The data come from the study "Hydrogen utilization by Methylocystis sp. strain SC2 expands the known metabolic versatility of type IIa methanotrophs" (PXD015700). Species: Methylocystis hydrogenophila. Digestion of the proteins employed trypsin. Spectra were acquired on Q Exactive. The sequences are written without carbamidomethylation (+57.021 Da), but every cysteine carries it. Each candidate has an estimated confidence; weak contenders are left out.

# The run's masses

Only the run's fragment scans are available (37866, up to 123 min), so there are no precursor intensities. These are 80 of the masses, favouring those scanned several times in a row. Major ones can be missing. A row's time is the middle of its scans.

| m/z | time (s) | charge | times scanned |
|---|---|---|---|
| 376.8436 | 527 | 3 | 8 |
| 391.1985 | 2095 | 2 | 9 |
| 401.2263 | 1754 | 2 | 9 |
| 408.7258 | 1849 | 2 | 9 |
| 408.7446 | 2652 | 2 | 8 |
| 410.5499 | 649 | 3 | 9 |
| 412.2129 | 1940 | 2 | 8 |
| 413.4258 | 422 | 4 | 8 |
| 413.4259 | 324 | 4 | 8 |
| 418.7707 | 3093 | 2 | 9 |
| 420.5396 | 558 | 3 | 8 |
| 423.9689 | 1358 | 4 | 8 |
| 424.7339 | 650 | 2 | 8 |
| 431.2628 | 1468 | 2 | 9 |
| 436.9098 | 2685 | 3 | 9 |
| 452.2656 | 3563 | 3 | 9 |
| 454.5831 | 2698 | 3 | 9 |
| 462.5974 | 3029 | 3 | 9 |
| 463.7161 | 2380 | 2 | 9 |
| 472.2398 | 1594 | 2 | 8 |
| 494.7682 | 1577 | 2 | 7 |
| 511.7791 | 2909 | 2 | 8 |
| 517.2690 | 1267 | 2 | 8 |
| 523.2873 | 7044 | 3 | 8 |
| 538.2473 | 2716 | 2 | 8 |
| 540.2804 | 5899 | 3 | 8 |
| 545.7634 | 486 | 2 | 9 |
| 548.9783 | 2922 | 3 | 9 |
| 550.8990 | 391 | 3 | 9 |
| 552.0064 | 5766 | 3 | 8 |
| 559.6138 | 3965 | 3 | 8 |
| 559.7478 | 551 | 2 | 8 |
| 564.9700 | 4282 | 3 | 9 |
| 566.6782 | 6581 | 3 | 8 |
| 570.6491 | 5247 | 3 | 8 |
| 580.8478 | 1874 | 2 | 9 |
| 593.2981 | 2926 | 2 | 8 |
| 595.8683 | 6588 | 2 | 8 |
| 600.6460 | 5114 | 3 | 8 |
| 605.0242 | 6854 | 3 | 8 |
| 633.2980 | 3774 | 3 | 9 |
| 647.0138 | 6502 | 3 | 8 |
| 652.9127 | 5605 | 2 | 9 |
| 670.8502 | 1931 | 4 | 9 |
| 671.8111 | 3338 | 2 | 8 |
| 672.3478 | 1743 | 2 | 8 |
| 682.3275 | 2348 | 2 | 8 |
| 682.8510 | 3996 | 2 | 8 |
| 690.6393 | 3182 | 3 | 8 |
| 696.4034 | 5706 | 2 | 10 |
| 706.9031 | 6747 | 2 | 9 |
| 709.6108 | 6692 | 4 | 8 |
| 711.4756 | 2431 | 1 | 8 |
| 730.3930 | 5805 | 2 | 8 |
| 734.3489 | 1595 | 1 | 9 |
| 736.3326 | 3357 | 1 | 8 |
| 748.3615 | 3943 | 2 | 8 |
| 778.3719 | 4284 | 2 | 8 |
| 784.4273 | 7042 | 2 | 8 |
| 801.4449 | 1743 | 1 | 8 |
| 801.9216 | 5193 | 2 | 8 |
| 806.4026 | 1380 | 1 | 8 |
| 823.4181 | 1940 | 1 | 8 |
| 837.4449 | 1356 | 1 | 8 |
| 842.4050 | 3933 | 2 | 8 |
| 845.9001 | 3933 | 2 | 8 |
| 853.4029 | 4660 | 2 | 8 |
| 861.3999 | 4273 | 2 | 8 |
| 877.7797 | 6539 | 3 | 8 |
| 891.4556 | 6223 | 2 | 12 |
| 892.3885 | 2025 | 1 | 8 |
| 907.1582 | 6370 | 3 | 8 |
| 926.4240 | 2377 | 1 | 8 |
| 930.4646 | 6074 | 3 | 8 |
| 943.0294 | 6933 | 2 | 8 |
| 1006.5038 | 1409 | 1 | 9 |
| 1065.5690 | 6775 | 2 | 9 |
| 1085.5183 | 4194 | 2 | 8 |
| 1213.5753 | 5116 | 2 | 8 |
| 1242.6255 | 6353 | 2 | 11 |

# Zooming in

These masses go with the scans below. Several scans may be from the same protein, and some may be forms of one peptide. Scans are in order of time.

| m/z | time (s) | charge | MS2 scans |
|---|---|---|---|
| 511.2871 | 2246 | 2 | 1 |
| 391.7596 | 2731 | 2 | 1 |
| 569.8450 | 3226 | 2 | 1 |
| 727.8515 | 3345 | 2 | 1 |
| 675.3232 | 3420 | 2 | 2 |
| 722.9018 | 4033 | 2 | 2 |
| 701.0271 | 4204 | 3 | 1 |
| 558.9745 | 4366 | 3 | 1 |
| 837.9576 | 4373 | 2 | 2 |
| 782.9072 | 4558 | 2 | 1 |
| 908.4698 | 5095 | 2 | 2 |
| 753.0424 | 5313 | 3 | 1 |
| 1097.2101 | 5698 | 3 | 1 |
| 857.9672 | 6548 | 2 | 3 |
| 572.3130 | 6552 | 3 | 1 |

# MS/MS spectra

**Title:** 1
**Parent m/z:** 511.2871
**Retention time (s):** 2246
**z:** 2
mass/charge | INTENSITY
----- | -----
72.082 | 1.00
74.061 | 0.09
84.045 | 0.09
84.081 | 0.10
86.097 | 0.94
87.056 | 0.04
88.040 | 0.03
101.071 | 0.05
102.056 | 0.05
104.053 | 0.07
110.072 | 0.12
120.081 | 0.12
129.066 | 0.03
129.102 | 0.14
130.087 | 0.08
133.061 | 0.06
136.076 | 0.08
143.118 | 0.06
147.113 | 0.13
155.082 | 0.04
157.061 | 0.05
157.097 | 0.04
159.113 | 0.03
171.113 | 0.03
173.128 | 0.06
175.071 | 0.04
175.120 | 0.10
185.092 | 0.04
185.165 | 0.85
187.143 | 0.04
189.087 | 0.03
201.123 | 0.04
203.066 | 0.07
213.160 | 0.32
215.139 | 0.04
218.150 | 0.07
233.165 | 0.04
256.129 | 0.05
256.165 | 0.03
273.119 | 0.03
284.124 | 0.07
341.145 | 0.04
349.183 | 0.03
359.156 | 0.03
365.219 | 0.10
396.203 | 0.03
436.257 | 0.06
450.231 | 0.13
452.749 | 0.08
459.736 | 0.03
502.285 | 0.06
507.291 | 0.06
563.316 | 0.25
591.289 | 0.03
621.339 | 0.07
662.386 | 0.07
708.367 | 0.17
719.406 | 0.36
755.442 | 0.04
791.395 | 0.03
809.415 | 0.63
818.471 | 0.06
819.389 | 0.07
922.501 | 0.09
Peak annotations: y1 +K (147.11); y2 +A (218.15); y3 +F (365.22); y4 +A (436.26); y5 +A (507.29); y6 +N (621.34); y7 +S (708.37); y8 +T (809.42); y9 +L (922.50); b2 +VL (213.16); y1-H2O (129.10); y1-NH3 (130.09); y2-NH3 (201.12); y8-H2O++ (396.20); y9-H2O++ (452.75); a2 (185.17); p-H2O++ (502.29); int LT-CO (187.14); int TS (189.09); int LT (215.14); int SNA (273.12); immonium V (72.08); immonium T (74.06); immonium K-NH3 (84.08); immonium L/I (86.10); immonium N (87.06); immonium F (120.08)
Peptide call: VLTSNAAFAK
Estimated confidence: 99%

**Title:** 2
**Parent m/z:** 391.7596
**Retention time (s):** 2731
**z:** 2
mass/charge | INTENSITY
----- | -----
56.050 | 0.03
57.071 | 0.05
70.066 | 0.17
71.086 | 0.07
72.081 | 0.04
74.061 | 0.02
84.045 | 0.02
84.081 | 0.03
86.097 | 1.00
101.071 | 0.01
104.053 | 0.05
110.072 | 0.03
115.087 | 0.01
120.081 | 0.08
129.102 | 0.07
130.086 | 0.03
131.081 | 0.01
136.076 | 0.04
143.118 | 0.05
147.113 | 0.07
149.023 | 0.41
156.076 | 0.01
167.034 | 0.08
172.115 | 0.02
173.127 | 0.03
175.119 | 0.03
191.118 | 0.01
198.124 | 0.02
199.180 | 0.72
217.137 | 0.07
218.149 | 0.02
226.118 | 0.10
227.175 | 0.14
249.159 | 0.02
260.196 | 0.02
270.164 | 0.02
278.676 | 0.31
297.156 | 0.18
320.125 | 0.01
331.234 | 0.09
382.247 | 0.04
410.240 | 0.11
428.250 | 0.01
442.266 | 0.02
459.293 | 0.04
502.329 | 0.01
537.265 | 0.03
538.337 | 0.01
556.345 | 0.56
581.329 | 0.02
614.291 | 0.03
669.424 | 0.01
Peak annotations: y1 +K (147.11); y2 +L (260.20); y3 +A (331.23); y4 +Q (459.29); y5 +P (556.35); y5++ (278.68); y6 +L (669.42); b2 +LL (227.18); y1-H2O (129.10); y1-NH3 (130.09); y4-NH3 (442.27); y5-NH3++ (270.16); a2 (199.18); int PQ-CO (198.12); int PQ (226.12); int PQA (297.16); int LPQA (410.24); immonium P (70.07); immonium Q-NH3 (84.05); immonium K-NH3 (84.08); immonium L/I (86.10); immonium Q (101.07)
Peptide call: LLPQALK
Estimated confidence: 99%

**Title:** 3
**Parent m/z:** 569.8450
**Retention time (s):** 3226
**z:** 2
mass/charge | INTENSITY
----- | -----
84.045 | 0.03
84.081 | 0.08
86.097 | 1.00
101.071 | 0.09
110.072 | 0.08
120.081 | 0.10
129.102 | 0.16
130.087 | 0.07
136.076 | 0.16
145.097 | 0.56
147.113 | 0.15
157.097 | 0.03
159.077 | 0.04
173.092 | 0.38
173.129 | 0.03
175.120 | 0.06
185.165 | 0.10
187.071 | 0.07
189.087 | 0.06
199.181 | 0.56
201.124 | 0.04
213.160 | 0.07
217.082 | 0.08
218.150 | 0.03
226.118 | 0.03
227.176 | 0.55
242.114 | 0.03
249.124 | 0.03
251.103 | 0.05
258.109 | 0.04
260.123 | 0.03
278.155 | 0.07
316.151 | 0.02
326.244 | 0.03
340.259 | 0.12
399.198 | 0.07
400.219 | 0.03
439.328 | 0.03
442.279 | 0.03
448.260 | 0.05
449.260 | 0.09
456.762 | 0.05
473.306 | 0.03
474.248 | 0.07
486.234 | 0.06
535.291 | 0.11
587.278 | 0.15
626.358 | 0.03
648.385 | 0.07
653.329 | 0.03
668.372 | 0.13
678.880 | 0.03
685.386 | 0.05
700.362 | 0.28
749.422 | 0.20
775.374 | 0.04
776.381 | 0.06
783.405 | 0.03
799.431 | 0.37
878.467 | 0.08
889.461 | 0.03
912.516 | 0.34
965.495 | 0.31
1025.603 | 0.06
Peak annotations: no assignments
Peptide call: unknown

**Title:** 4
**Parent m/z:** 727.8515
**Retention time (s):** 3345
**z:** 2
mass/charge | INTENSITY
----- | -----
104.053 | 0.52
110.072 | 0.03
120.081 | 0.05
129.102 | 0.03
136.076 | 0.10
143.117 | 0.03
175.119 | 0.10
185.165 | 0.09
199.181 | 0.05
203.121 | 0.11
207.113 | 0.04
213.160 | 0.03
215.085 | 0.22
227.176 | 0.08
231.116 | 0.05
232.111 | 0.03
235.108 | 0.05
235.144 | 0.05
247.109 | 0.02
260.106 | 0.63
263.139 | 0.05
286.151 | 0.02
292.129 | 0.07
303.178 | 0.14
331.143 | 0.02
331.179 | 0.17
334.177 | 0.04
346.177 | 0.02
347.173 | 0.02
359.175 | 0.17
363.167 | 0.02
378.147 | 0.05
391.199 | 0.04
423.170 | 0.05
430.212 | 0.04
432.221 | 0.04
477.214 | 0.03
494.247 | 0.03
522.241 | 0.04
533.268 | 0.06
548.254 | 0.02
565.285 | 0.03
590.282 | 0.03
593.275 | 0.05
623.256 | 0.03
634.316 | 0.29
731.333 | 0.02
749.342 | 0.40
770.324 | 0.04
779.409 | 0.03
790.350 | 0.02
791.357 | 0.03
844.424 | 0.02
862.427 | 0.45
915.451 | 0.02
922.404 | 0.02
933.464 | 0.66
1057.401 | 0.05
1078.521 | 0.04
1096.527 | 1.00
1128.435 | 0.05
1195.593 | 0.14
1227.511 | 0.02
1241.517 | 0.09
Peak annotations: y1 +R (175.12); y2 +Q (303.18); y3 +E (432.22); y4 +T (533.27); y5 +T (634.32); y6 +D (749.34); y7 +L (862.43); y8 +A (933.46); y9 +Y (1096.53); y10 +V (1195.59); b3 +GAM (260.11); b4 +V (359.18); b5 +Y (522.24); b6 +A (593.28); y2-NH3 (286.15); y6-H2O (731.33); y7-H2O (844.42); y8-H2O (915.45); y9-H2O (1078.52); a3 (232.11); a4 (331.18); int MV-CO (203.12); int YA-CO (207.11); int MV (231.12); int YA (235.11); int VY-CO (235.14); int VY (263.14); int VYA (334.18); immonium M (104.05); immonium Y (136.08)
Peptide call: GAMVYALDTTEQR
Estimated confidence: 99%

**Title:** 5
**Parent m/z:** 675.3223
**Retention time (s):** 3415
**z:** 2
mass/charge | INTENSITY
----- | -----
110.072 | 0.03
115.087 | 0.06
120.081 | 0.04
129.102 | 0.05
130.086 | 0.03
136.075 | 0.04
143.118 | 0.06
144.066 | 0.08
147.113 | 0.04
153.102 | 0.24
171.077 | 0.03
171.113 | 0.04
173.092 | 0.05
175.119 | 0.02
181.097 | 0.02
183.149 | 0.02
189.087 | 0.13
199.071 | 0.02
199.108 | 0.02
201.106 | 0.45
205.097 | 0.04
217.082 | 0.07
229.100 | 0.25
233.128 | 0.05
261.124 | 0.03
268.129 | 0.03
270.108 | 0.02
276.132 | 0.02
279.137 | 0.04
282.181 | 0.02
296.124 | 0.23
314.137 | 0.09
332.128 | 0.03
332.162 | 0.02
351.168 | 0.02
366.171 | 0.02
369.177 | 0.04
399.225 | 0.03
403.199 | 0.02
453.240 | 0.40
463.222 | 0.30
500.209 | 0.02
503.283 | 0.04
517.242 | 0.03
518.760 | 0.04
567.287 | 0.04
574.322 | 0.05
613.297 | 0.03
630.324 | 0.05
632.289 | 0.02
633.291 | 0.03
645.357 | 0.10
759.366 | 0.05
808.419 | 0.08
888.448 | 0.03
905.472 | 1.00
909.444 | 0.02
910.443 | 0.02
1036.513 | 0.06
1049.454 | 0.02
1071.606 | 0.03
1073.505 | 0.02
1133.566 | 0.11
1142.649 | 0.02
Peak annotations: y1 +K (147.11); y4 +NLE (503.28); y5 +A (574.32); y6 +A (645.36); y7 +Y (808.42); y8 +P (905.47); y8++ (453.24); y9 +M (1036.51); y9++ (518.76); y10 +P (1133.57); y10++ (567.29); b2 +DT (217.08); b3 +P (314.14); y1-H2O (129.10); y1-NH3 (130.09); y8-NH3 (888.45); b2-H2O (199.07); b3-H2O (296.12); a2 (189.09); int TP-CO (171.11); int TP-H2O (181.10); int TP (199.11); int PM-CO (201.11); int PM (229.10); int PY-CO (233.13); int PY (261.12); int PYA (332.16); int PYAA (403.20); int PYAAN (517.24); int PYAANL (630.32); immonium Y (136.08)
Peptide call: DTPMPYAANLEK
Estimated confidence: 99%

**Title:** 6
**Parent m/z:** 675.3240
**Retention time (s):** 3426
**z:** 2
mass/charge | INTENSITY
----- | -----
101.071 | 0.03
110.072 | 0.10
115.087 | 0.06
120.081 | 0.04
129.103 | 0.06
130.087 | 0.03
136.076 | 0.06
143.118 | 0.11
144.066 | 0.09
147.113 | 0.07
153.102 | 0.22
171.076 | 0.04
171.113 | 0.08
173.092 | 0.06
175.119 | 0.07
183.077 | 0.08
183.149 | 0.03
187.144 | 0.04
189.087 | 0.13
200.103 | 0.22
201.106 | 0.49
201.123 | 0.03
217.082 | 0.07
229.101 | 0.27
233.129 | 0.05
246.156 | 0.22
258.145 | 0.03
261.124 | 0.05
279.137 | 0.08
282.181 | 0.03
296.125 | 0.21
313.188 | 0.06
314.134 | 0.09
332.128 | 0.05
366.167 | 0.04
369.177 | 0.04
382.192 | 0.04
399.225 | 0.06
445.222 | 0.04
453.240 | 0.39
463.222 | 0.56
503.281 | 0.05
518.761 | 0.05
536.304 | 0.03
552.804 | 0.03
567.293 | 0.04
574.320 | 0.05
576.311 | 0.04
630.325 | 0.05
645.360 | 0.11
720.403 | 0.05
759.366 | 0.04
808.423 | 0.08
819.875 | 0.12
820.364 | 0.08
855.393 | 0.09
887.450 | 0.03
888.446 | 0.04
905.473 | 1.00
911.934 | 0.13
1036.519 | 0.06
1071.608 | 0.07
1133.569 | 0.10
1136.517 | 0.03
Same precursor as scan 5 and at about the same time. Shared peaks include that scan's y6, y7, y8, y8++, y9, y9++, y10 and y10++.
Peak annotations: y1 +K (147.11); y4 +NLE (503.28); y5 +A (574.32); y6 +A (645.36); y7 +Y (808.42); y8 +P (905.47); y8++ (453.24); y9 +M (1036.52); y9++ (518.76); y10 +P (1133.57); y10++ (567.29); b2 +DT (217.08); b3 +P (314.13); y1-H2O (129.10); y1-NH3 (130.09); y2-H2O (258.15); y8-NH3 (888.45); b3-H2O (296.13); a2 (189.09); int PYAANL (630.33); immonium Y (136.08)
Peptide call: DTPMPYAANLEK
Estimated confidence: 99%

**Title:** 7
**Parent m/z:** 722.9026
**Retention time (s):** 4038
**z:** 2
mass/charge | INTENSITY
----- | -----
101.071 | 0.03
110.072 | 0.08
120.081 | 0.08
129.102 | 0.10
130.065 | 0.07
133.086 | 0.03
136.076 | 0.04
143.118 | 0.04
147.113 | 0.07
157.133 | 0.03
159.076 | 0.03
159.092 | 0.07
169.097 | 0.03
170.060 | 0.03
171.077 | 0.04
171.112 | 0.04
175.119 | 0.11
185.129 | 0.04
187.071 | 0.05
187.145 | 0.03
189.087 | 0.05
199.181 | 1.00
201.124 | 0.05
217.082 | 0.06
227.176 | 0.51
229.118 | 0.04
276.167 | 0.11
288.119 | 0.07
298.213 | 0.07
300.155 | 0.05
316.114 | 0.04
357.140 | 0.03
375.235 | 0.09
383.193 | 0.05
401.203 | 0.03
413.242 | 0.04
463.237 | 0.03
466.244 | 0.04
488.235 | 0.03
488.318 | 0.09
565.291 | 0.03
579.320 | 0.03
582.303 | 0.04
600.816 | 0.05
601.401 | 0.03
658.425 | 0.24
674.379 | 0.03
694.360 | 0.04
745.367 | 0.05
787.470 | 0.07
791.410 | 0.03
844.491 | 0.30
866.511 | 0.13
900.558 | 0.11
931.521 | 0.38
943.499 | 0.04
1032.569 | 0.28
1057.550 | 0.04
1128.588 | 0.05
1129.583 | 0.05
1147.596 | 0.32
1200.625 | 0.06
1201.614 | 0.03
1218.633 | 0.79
Peak annotations: y1 +R (175.12); y2 +T (276.17); y3 +V (375.24); y4 +L (488.32); y5 +L (601.40); y6 +G (658.43); y7 +E (787.47); y8 +G (844.49); y9 +S (931.52); y10 +T (1032.57); y11 +D (1147.60); y12 +A (1218.63); b2 +LI (227.18); b3 +A (298.21); b4 +D (413.24); y11-H2O (1129.58); y11-H2O++ (565.29); y12-H2O (1200.63); y12-NH3 (1201.61); y12-H2O++ (600.82); a2 (199.18); int GL-CO (143.12); int IA-CO (157.13); int AD-CO (159.08); int TS-H2O (171.08); int GL (171.11); int IA (185.13); int AD (187.07); int TS (189.09); int VT (201.12); int DT (217.08); int ADT (288.12); int IAD (300.16); int IADT (401.20)
Peptide call: LIADTSGEGLLVTR
Estimated confidence: 99%

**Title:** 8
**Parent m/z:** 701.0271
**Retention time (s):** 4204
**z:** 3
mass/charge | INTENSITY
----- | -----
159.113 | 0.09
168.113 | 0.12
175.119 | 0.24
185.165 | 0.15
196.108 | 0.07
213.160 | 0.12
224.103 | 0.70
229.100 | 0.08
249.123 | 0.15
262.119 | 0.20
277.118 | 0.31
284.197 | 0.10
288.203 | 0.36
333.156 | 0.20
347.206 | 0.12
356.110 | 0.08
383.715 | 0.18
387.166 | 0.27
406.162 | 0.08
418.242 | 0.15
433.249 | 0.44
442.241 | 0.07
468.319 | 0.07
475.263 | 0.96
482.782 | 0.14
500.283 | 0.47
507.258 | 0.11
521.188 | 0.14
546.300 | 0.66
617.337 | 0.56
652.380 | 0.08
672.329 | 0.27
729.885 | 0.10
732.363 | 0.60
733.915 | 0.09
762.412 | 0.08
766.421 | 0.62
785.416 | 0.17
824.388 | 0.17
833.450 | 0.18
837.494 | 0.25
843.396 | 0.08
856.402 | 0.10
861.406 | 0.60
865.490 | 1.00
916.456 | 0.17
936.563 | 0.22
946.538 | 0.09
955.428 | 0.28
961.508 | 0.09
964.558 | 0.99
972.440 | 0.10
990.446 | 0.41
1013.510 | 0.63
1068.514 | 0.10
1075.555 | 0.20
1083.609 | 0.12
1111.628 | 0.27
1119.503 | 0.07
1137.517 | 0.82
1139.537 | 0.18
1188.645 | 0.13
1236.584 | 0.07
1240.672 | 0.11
Peak annotations: y1 +R (175.12); y3 +AT (347.21); y4 +A (418.24); y5 +G (475.26); y6 +A (546.30); y7 +A (617.34); y8 +D (732.36); y9 +E (861.41); y10 +E (990.45); y11 +F (1137.52); y12 +V (1236.58); b4 (442.24); b6 +PI (652.38); b7 +N (766.42); b7++ (383.72); b8 +V (865.49); b8++ (433.25); b9 +V (964.56); b9++ (482.78); b10 +F (1111.63); b11 +E (1240.67); y9-H2O (843.40); y10-H2O (972.44); y11-H2O (1119.50); a8 (837.49); a9 (936.56); int FE-CO (249.12); int FE (277.12); int FEE (406.16); int FEED (521.19)
Peptide call: GEVRPINVVFEEDAAGAATR
Estimated confidence: 99%

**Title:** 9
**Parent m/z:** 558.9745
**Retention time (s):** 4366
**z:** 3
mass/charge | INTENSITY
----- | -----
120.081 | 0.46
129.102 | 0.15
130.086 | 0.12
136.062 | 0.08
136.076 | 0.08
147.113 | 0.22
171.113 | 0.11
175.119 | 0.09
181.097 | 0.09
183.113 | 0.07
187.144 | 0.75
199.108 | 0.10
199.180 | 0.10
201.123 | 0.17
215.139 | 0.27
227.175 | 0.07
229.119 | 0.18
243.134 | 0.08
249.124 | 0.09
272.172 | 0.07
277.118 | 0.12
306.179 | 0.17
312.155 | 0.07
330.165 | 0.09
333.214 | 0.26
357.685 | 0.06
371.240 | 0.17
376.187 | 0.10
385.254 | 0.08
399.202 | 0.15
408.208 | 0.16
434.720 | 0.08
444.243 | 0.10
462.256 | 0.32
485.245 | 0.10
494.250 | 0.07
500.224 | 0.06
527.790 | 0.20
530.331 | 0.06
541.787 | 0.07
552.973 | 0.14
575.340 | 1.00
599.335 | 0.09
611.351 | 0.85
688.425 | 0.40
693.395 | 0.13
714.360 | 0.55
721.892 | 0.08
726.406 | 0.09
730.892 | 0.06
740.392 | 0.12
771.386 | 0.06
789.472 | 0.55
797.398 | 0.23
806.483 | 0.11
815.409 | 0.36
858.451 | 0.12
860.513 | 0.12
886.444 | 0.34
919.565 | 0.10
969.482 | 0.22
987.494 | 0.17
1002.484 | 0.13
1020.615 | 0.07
Peak annotations: y1 +K (147.11); y3 +SV (333.21); y4 +E (462.26); y5 +I (575.34); y6 +I (688.43); y7 +T (789.47); y8 +A (860.51); y13++ (730.89); b2 +TL (215.14); b3 +R (371.24); b5 +PM (599.34); b6 +D (714.36); b6++ (357.69); b7 +T (815.41); b7++ (408.21); b8 +A (886.44); b9 +T (987.49); b9++ (494.25); y1-H2O (129.10); y1-NH3 (130.09); y4-H2O (444.24); y13-H2O++ (721.89); b7-H2O (797.40); b7-H2O++ (399.20); b8-H2O++ (434.72); b9-H2O (969.48); b9-H2O++ (485.25); b10-H2O++ (541.79); a2 (187.14); a8 (858.45); p-H2O+++ (552.97); int II-CO (199.18); int II (227.18); int IE (243.13); int IES-H2O (312.16); int IES (330.17)
Peptide call: TLRPMDTATIIESVK
Estimated confidence: 99%
Apparently also in the isolation window: LDFEPELPR [z=2] - y1 (175.12); b2 (229.12); y2 (272.17); b3 (376.19); y3 (385.25); y5 (611.35); y6 (740.39); y8 (1002.48)

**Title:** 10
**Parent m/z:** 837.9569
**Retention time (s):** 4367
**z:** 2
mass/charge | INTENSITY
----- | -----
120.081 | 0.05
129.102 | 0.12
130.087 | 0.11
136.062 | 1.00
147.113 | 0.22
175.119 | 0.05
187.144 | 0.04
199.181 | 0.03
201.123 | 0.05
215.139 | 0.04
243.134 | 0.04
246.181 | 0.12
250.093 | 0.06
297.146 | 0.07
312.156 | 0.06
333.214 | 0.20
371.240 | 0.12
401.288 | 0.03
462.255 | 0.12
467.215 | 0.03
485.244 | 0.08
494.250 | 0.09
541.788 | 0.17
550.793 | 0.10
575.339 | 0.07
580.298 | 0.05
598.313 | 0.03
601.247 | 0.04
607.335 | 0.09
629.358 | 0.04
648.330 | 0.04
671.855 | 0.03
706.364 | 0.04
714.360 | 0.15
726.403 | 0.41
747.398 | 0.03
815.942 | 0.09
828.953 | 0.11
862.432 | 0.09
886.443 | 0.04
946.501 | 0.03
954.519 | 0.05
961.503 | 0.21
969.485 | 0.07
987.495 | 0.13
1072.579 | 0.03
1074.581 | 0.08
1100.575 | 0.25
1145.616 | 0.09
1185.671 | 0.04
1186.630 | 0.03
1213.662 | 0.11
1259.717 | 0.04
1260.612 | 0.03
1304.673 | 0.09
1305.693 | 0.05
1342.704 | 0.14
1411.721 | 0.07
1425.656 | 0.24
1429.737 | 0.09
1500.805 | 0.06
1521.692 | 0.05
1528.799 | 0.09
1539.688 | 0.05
Same neutral mass as scan 9, in a different charge state and at about the same time. Recurring here: that scan's b6, b8, b9, b9++, y1, y3, y4 and y5.
Peak annotations: y1 +K (147.11); y2 +V (246.18); y3 +S (333.21); y4 +E (462.26); y5 +I (575.34); y12 (1304.67); b2 +TL (215.14); b3 +R (371.24); b6 +PMD (714.36); b8 +TA (886.44); b9 +T (987.50); b9++ (494.25); b10 +I (1100.58); b10++ (550.79); b11 +I (1213.66); b11++ (607.34); b12 +E (1342.70); b12++ (671.86); b13 +S (1429.74); b14 +V (1528.80); y1-H2O (129.10); y1-NH3 (130.09); b9-H2O (969.49); b9-H2O++ (485.24); b10-H2O++ (541.79); b13-H2O (1411.72); b13-H2O++ (706.36); a2 (187.14); a10 (1072.58); a11 (1185.67); a14 (1500.81); p-H2O++ (828.95); int IE (243.13)
Peptide call: TLRPMDTATIIESVK
Estimated confidence: 99%

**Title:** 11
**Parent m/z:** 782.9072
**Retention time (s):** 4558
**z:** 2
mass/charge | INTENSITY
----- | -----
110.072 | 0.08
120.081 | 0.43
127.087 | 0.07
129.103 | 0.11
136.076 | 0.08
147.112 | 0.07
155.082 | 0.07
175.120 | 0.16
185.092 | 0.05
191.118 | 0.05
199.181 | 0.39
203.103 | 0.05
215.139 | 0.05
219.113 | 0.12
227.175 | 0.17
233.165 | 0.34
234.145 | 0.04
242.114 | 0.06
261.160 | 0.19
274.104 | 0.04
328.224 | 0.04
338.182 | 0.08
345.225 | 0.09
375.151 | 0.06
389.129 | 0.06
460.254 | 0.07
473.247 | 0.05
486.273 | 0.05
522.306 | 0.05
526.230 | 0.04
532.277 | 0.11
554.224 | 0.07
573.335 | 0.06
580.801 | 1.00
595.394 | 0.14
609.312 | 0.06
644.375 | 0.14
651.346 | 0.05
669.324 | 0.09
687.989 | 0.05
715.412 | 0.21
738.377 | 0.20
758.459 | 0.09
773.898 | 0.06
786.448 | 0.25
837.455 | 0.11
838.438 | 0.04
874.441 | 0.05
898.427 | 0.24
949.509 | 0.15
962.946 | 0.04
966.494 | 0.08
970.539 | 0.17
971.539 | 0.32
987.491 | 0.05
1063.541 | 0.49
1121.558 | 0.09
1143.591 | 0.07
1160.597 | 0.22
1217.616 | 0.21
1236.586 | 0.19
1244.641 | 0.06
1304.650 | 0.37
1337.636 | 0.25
Peak annotations: y1 +R (175.12); y2 +Y (338.18); y4 +AI (522.31); y5 +E (651.35); y6 +S (738.38); y7 +V (837.46); y8 +E (966.49); y9 +P (1063.54); y9++ (532.28); y10 +P (1160.60); y10++ (580.80); y11 +G (1217.62); y11++ (609.31); y12 +S (1304.65); b2 +LF (261.16); a2 (233.17); p-H2O++ (773.90); int GP-CO (127.09); int GP (155.08); int SGP (242.11); immonium F (120.08); immonium Y (136.08)
Peptide call: LFSGPPEVSEAIYR
Estimated confidence: 99%

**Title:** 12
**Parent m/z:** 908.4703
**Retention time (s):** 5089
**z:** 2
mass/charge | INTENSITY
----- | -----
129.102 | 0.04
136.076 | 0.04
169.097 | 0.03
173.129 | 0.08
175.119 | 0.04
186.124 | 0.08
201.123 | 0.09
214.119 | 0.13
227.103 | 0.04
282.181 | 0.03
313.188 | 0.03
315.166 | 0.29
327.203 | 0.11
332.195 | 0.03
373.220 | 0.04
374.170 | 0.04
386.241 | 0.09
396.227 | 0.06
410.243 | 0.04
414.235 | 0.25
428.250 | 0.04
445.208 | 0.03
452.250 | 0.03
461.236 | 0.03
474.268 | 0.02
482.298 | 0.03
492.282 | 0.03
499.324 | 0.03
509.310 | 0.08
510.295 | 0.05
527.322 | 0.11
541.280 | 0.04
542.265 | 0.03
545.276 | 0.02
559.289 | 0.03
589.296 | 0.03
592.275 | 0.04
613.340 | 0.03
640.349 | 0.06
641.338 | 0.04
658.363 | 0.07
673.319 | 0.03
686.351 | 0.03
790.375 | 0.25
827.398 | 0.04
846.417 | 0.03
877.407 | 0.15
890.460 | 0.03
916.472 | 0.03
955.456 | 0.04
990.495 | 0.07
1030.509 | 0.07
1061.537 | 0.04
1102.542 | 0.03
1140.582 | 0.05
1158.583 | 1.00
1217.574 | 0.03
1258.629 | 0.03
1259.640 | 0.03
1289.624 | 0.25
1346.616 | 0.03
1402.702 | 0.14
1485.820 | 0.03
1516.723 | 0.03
Peak annotations: y3 +QGK (332.20); y4 +E (461.24); y5 +M (592.28); y7 +PT (790.38); y8 +S (877.41); y9 +L (990.50); y10 +A (1061.54); y11 +P (1158.58); y12 +M (1289.62); y13 +L (1402.70); b2 +TV (201.12); b3 +N (315.17); b4 +V (414.24); b5 +L (527.32); b6 +M (658.36); y1-H2O (129.10); y2-H2O (186.12); y11-H2O (1140.58); b4-H2O (396.23); b5-H2O (509.31); b5-NH3 (510.30); b6-H2O (640.35); b6-NH3 (641.34); a2 (173.13); a4 (386.24); a5 (499.32); int PA (169.10); int VN (214.12); int PAL (282.18); int VNV (313.19); int NVL (327.20)
Peptide call: TVNVLMPALSPTMEQGK
Estimated confidence: 99%

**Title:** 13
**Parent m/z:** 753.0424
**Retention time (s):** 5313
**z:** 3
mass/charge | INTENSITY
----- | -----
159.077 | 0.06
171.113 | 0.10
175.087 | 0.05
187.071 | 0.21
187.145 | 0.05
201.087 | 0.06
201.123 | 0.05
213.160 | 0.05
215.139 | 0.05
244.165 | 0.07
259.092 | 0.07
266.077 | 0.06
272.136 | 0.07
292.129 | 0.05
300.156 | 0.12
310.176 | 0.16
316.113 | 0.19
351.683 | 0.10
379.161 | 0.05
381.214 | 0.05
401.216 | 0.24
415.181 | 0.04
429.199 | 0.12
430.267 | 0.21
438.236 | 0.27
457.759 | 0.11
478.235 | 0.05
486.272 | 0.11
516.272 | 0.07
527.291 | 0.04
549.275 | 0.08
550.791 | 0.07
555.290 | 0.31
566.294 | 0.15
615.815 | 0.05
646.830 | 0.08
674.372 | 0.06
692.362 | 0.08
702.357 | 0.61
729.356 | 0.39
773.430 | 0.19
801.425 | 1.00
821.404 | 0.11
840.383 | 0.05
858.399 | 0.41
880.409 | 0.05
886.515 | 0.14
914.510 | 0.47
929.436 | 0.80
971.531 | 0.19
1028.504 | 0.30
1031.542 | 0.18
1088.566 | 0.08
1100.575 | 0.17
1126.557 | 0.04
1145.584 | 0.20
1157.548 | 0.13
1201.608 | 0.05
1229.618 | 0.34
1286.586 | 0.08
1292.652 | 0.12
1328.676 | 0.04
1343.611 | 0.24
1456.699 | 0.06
Peak annotations: y2 +YK (310.18); y3 +A (381.21); y4 +G (438.24); y5 +Q (566.29); y6 +Y (729.36); y7 +E (858.40); y8 +A (929.44); y9 +V (1028.50); y10 +E (1157.55); y11 +E (1286.59); y12 +G (1343.61); y13 +I (1456.70); b2 +RD (272.14); b5 +PSV (555.29); b6 +F (702.36); b6++ (351.68); b7 +V (801.43); b7++ (401.22); b8 +I (914.51); b8++ (457.76); b9 +G (971.53); b9++ (486.27); b10 +E (1100.58); b10++ (550.79); b11 +E (1229.62); b12 +V (1328.68); y7-H2O (840.38); a5 (527.29); a7 (773.43); a8 (886.52); int GE-CO (159.08); int IG (171.11); int GE (187.07); int AE (201.09); int VI (213.16); int EE (259.09); int YQ (292.13); int IGE (300.16); int GEE (316.11); int GEEV (415.18); int IGEE (429.20)
Peptide call: RDPSVFVIGEEVAEYQGAYK
Estimated confidence: 99%

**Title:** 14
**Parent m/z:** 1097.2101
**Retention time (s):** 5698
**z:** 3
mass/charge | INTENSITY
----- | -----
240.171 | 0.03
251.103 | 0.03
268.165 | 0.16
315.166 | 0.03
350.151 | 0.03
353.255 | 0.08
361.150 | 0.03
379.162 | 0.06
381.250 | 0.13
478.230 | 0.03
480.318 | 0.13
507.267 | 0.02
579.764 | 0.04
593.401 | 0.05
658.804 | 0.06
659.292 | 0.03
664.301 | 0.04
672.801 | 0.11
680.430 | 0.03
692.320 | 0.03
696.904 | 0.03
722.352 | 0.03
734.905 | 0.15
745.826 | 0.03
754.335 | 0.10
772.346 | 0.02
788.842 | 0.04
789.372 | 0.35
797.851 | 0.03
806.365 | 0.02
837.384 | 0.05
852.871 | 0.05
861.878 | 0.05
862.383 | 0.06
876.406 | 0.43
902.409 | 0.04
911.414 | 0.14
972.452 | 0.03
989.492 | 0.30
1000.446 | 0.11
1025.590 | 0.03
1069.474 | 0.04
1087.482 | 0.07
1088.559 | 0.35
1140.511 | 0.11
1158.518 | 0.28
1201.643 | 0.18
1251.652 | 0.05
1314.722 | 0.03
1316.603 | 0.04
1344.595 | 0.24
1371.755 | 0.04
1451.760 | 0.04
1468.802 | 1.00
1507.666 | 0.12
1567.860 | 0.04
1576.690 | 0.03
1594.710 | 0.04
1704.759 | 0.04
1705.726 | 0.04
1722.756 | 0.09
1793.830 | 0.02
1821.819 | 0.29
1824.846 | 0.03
Peak annotations: y7 (692.32); y8 +P (789.37); y9 +S (876.41); y10 +I (989.49); y11 +V (1088.56); y12 +I (1201.64); y13 +L (1314.72); y14 +G (1371.76); y15 +P (1468.80); y15++ (734.91); y16 +V (1567.86); b5 (507.27); b7 +SQ (722.35); b8 +D (837.38); b9 +Y (1000.45); b10 +S (1087.48); b11 +A (1158.52); b11++ (579.76); b12 +W (1344.60); b12++ (672.80); b13 +Y (1507.67); b13++ (754.34); b14++ +S (797.85); b15 +Q (1722.76); b15++ (861.88); b16 +V (1821.82); b16++ (911.41); y3-H2O (315.17); y8-NH3 (772.35); y15-NH3 (1451.76); b10-H2O (1069.47); b11-H2O (1140.51); b13-NH3++ (745.83); b14-H2O (1576.69); b14-H2O++ (788.84); b15-H2O (1704.76); b15-NH3 (1705.73); b15-H2O++ (852.87); b16-H2O++ (902.41); a9 (972.45); a12 (1316.60); a16 (1793.83); int YS (251.10); int PGL (268.17); int WY (350.15); int YSQ-H2O (361.15); int YSQ (379.16); int PGLI (381.25); int YSQV (478.23); int PGLIV (480.32); int PGLIVI (593.40); b15++ isotope (862.38)
Peptide call: VAAQHSQDYSAWYSQVPGLIVISPSNASDAK
Estimated confidence: 99%

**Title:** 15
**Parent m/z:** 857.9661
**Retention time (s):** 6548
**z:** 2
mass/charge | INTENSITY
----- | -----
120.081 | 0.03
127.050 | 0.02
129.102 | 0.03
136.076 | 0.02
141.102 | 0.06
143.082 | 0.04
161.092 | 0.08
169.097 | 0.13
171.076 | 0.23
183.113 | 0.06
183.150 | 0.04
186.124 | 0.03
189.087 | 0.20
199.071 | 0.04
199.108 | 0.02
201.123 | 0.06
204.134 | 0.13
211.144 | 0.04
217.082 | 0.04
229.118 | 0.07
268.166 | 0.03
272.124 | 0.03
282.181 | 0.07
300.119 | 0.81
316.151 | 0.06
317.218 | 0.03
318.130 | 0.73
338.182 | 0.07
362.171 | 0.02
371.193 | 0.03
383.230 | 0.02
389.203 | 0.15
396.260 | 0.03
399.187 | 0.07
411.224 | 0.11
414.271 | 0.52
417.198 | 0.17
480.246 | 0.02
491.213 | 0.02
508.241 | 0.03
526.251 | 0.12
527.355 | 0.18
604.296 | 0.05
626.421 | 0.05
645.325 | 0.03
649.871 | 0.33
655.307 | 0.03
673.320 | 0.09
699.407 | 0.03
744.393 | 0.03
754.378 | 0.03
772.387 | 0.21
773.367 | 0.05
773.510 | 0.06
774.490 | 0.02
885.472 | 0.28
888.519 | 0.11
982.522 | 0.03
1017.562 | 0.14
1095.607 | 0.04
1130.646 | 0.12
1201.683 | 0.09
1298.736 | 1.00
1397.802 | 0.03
Peak annotations: y2 +GK (204.13); y3 +I (317.22); y4 +P (414.27); y5 +L (527.36); y6 +V (626.42); y8 +DF (888.52); y9 +E (1017.56); y10 +L (1130.65); y11 +A (1201.68); y12 +P (1298.74); y12++ (649.87); y13 +V (1397.80); y13++ (699.41); b2 +TS (189.09); b3 +E (318.13); b4 +V (417.20); y1-H2O (129.10); y2-H2O (186.12); y4-H2O (396.26); b2-H2O (171.08); b3-H2O (300.12); b4-H2O (399.19); a2 (161.09); a4 (389.20); int PA-CO (141.10); int PA (169.10); int LP-CO (183.15); int SE-H2O (199.07); int EV-CO (201.12); int LP (211.14); int SE (217.08); int EV (229.12); int VPA (268.17); int PAL (282.18); int SEV (316.15); int DFV (362.17); int PALE (411.22); int EDFV (491.21); int PALED (526.25); int PALEDF (673.32); immonium F (120.08)
Peptide call: TSEVPALEDFVLPIGK
Estimated confidence: 99%

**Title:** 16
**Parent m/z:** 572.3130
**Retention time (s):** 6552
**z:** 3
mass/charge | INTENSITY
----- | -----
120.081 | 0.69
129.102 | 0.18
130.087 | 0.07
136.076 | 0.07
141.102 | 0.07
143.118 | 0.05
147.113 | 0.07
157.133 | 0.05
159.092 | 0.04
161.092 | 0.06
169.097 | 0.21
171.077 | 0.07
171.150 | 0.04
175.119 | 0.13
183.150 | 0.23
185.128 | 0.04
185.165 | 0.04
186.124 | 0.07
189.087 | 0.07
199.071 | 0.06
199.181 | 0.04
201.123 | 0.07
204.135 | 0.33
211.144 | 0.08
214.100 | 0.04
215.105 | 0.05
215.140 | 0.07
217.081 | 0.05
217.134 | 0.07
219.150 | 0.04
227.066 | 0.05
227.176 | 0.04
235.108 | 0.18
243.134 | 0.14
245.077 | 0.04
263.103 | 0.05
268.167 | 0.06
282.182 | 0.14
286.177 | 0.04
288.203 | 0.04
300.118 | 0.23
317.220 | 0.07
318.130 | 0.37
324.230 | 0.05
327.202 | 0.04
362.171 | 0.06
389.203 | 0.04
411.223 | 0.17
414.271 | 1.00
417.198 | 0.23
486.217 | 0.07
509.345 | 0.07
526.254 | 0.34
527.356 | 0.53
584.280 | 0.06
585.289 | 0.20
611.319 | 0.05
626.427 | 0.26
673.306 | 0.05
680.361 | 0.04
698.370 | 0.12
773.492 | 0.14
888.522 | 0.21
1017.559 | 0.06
The same neutral mass as scan 15, at another charge and at about the same time. Shared peaks include that scan's b4, y2, y3, y4, y5, y6, y8 and y9.
Peak annotations: y1 +K (147.11); y2 +G (204.14); y3 +I (317.22); y4 +P (414.27); y5 +L (527.36); y6 +V (626.43); y7 +F (773.49); y8 +D (888.52); y9 +E (1017.56); b2 +TS (189.09); b3 +E (318.13); b4 +V (417.20); b6 +PA (585.29); b7 +L (698.37); y1-H2O (129.10); y1-NH3 (130.09); y2-H2O (186.12); b2-H2O (171.08); b3-H2O (300.12); b7-H2O (680.36); a2 (161.09); a4 (389.20); int PA-CO (141.10); int AL-CO (157.13); int PA (169.10); int LP-CO (183.15); int AL (185.13); int SE-H2O (199.07); int LP (211.14); int LE-CO (215.14); int SE (217.08); int ED-H2O (227.07); int DF-CO (235.11); int LE (243.13); int ED (245.08); int DF (263.10); int VPA (268.17); int PAL (282.18); int LPI (324.23); int DFV (362.17); int PALE (411.22); int PALED (526.25); immonium F (120.08)
Peptide call: TSEVPALEDFVLPIGK
Estimated confidence: 99%

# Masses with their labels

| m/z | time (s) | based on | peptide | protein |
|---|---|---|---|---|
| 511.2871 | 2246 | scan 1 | VLTSNAAFAK | histidine kinase (A0A3G8M465) |
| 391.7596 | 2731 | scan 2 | LLPQALK | histidine kinase (A0A3G8M465) |
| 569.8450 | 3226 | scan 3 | unlabelled | - |
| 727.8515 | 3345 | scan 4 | GAMVYALDTTEQR | histidine kinase (A0A3G8M465) |
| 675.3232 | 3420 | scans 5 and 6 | DTPMPYAANLEK | Pyruvate dehydrogenase E1 component subunit beta (A0A3G8M6G8) |
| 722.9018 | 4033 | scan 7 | LIADTSGEGLLVTR | histidine kinase (A0A3G8M465) |
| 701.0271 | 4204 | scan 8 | GEVRPINVVFEEDAAGAATR | histidine kinase (A0A3G8M465) |
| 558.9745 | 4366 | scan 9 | TLRPMDTATIIESVK | Pyruvate dehydrogenase E1 component subunit beta (A0A3G8M6G8) |
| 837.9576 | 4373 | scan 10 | TLRPMDTATIIESVK | Pyruvate dehydrogenase E1 component subunit beta (A0A3G8M6G8) |
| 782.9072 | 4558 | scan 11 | LFSGPPEVSEAIYR | histidine kinase (A0A3G8M465) |
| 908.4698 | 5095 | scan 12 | TVNVLMPALSPTMEQGK | Pyruvate dehydrogenase E1 component subunit beta (A0A3G8M6G8) |
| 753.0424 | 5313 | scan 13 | RDPSVFVIGEEVAEYQGAYK | Pyruvate dehydrogenase E1 component subunit beta (A0A3G8M6G8) |
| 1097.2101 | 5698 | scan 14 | VAAQHSQDYSAWYSQVPGLIVISPSNASDAK | Pyruvate dehydrogenase E1 component subunit beta (A0A3G8M6G8) |
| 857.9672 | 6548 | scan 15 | TSEVPALEDFVLPIGK | Pyruvate dehydrogenase E1 component subunit beta (A0A3G8M6G8) |
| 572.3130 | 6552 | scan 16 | TSEVPALEDFVLPIGK | Pyruvate dehydrogenase E1 component subunit beta (A0A3G8M6G8) |

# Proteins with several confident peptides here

- Scans 1, 2, 4, 7, 8 and 11: 6 peptides of histidine kinase (EHO51_04745, A0A3G8M465, Methylocystis rosea). These scans cover residues 85-98, 128-141, 358-374, 410-429 and 445-457 of its 842 residues.
- Scans 5, 6, 9, 10, 12, 13, 14, 15 and 16: 6 peptides of Pyruvate dehydrogenase E1 component subunit beta (EHO51_06450, A0A3G8M6G8, Methylocystis rosea). These scans cover residues 2-18, 183-202, 288-318, 343-358, 401-415 and 459-470 of its 489 residues.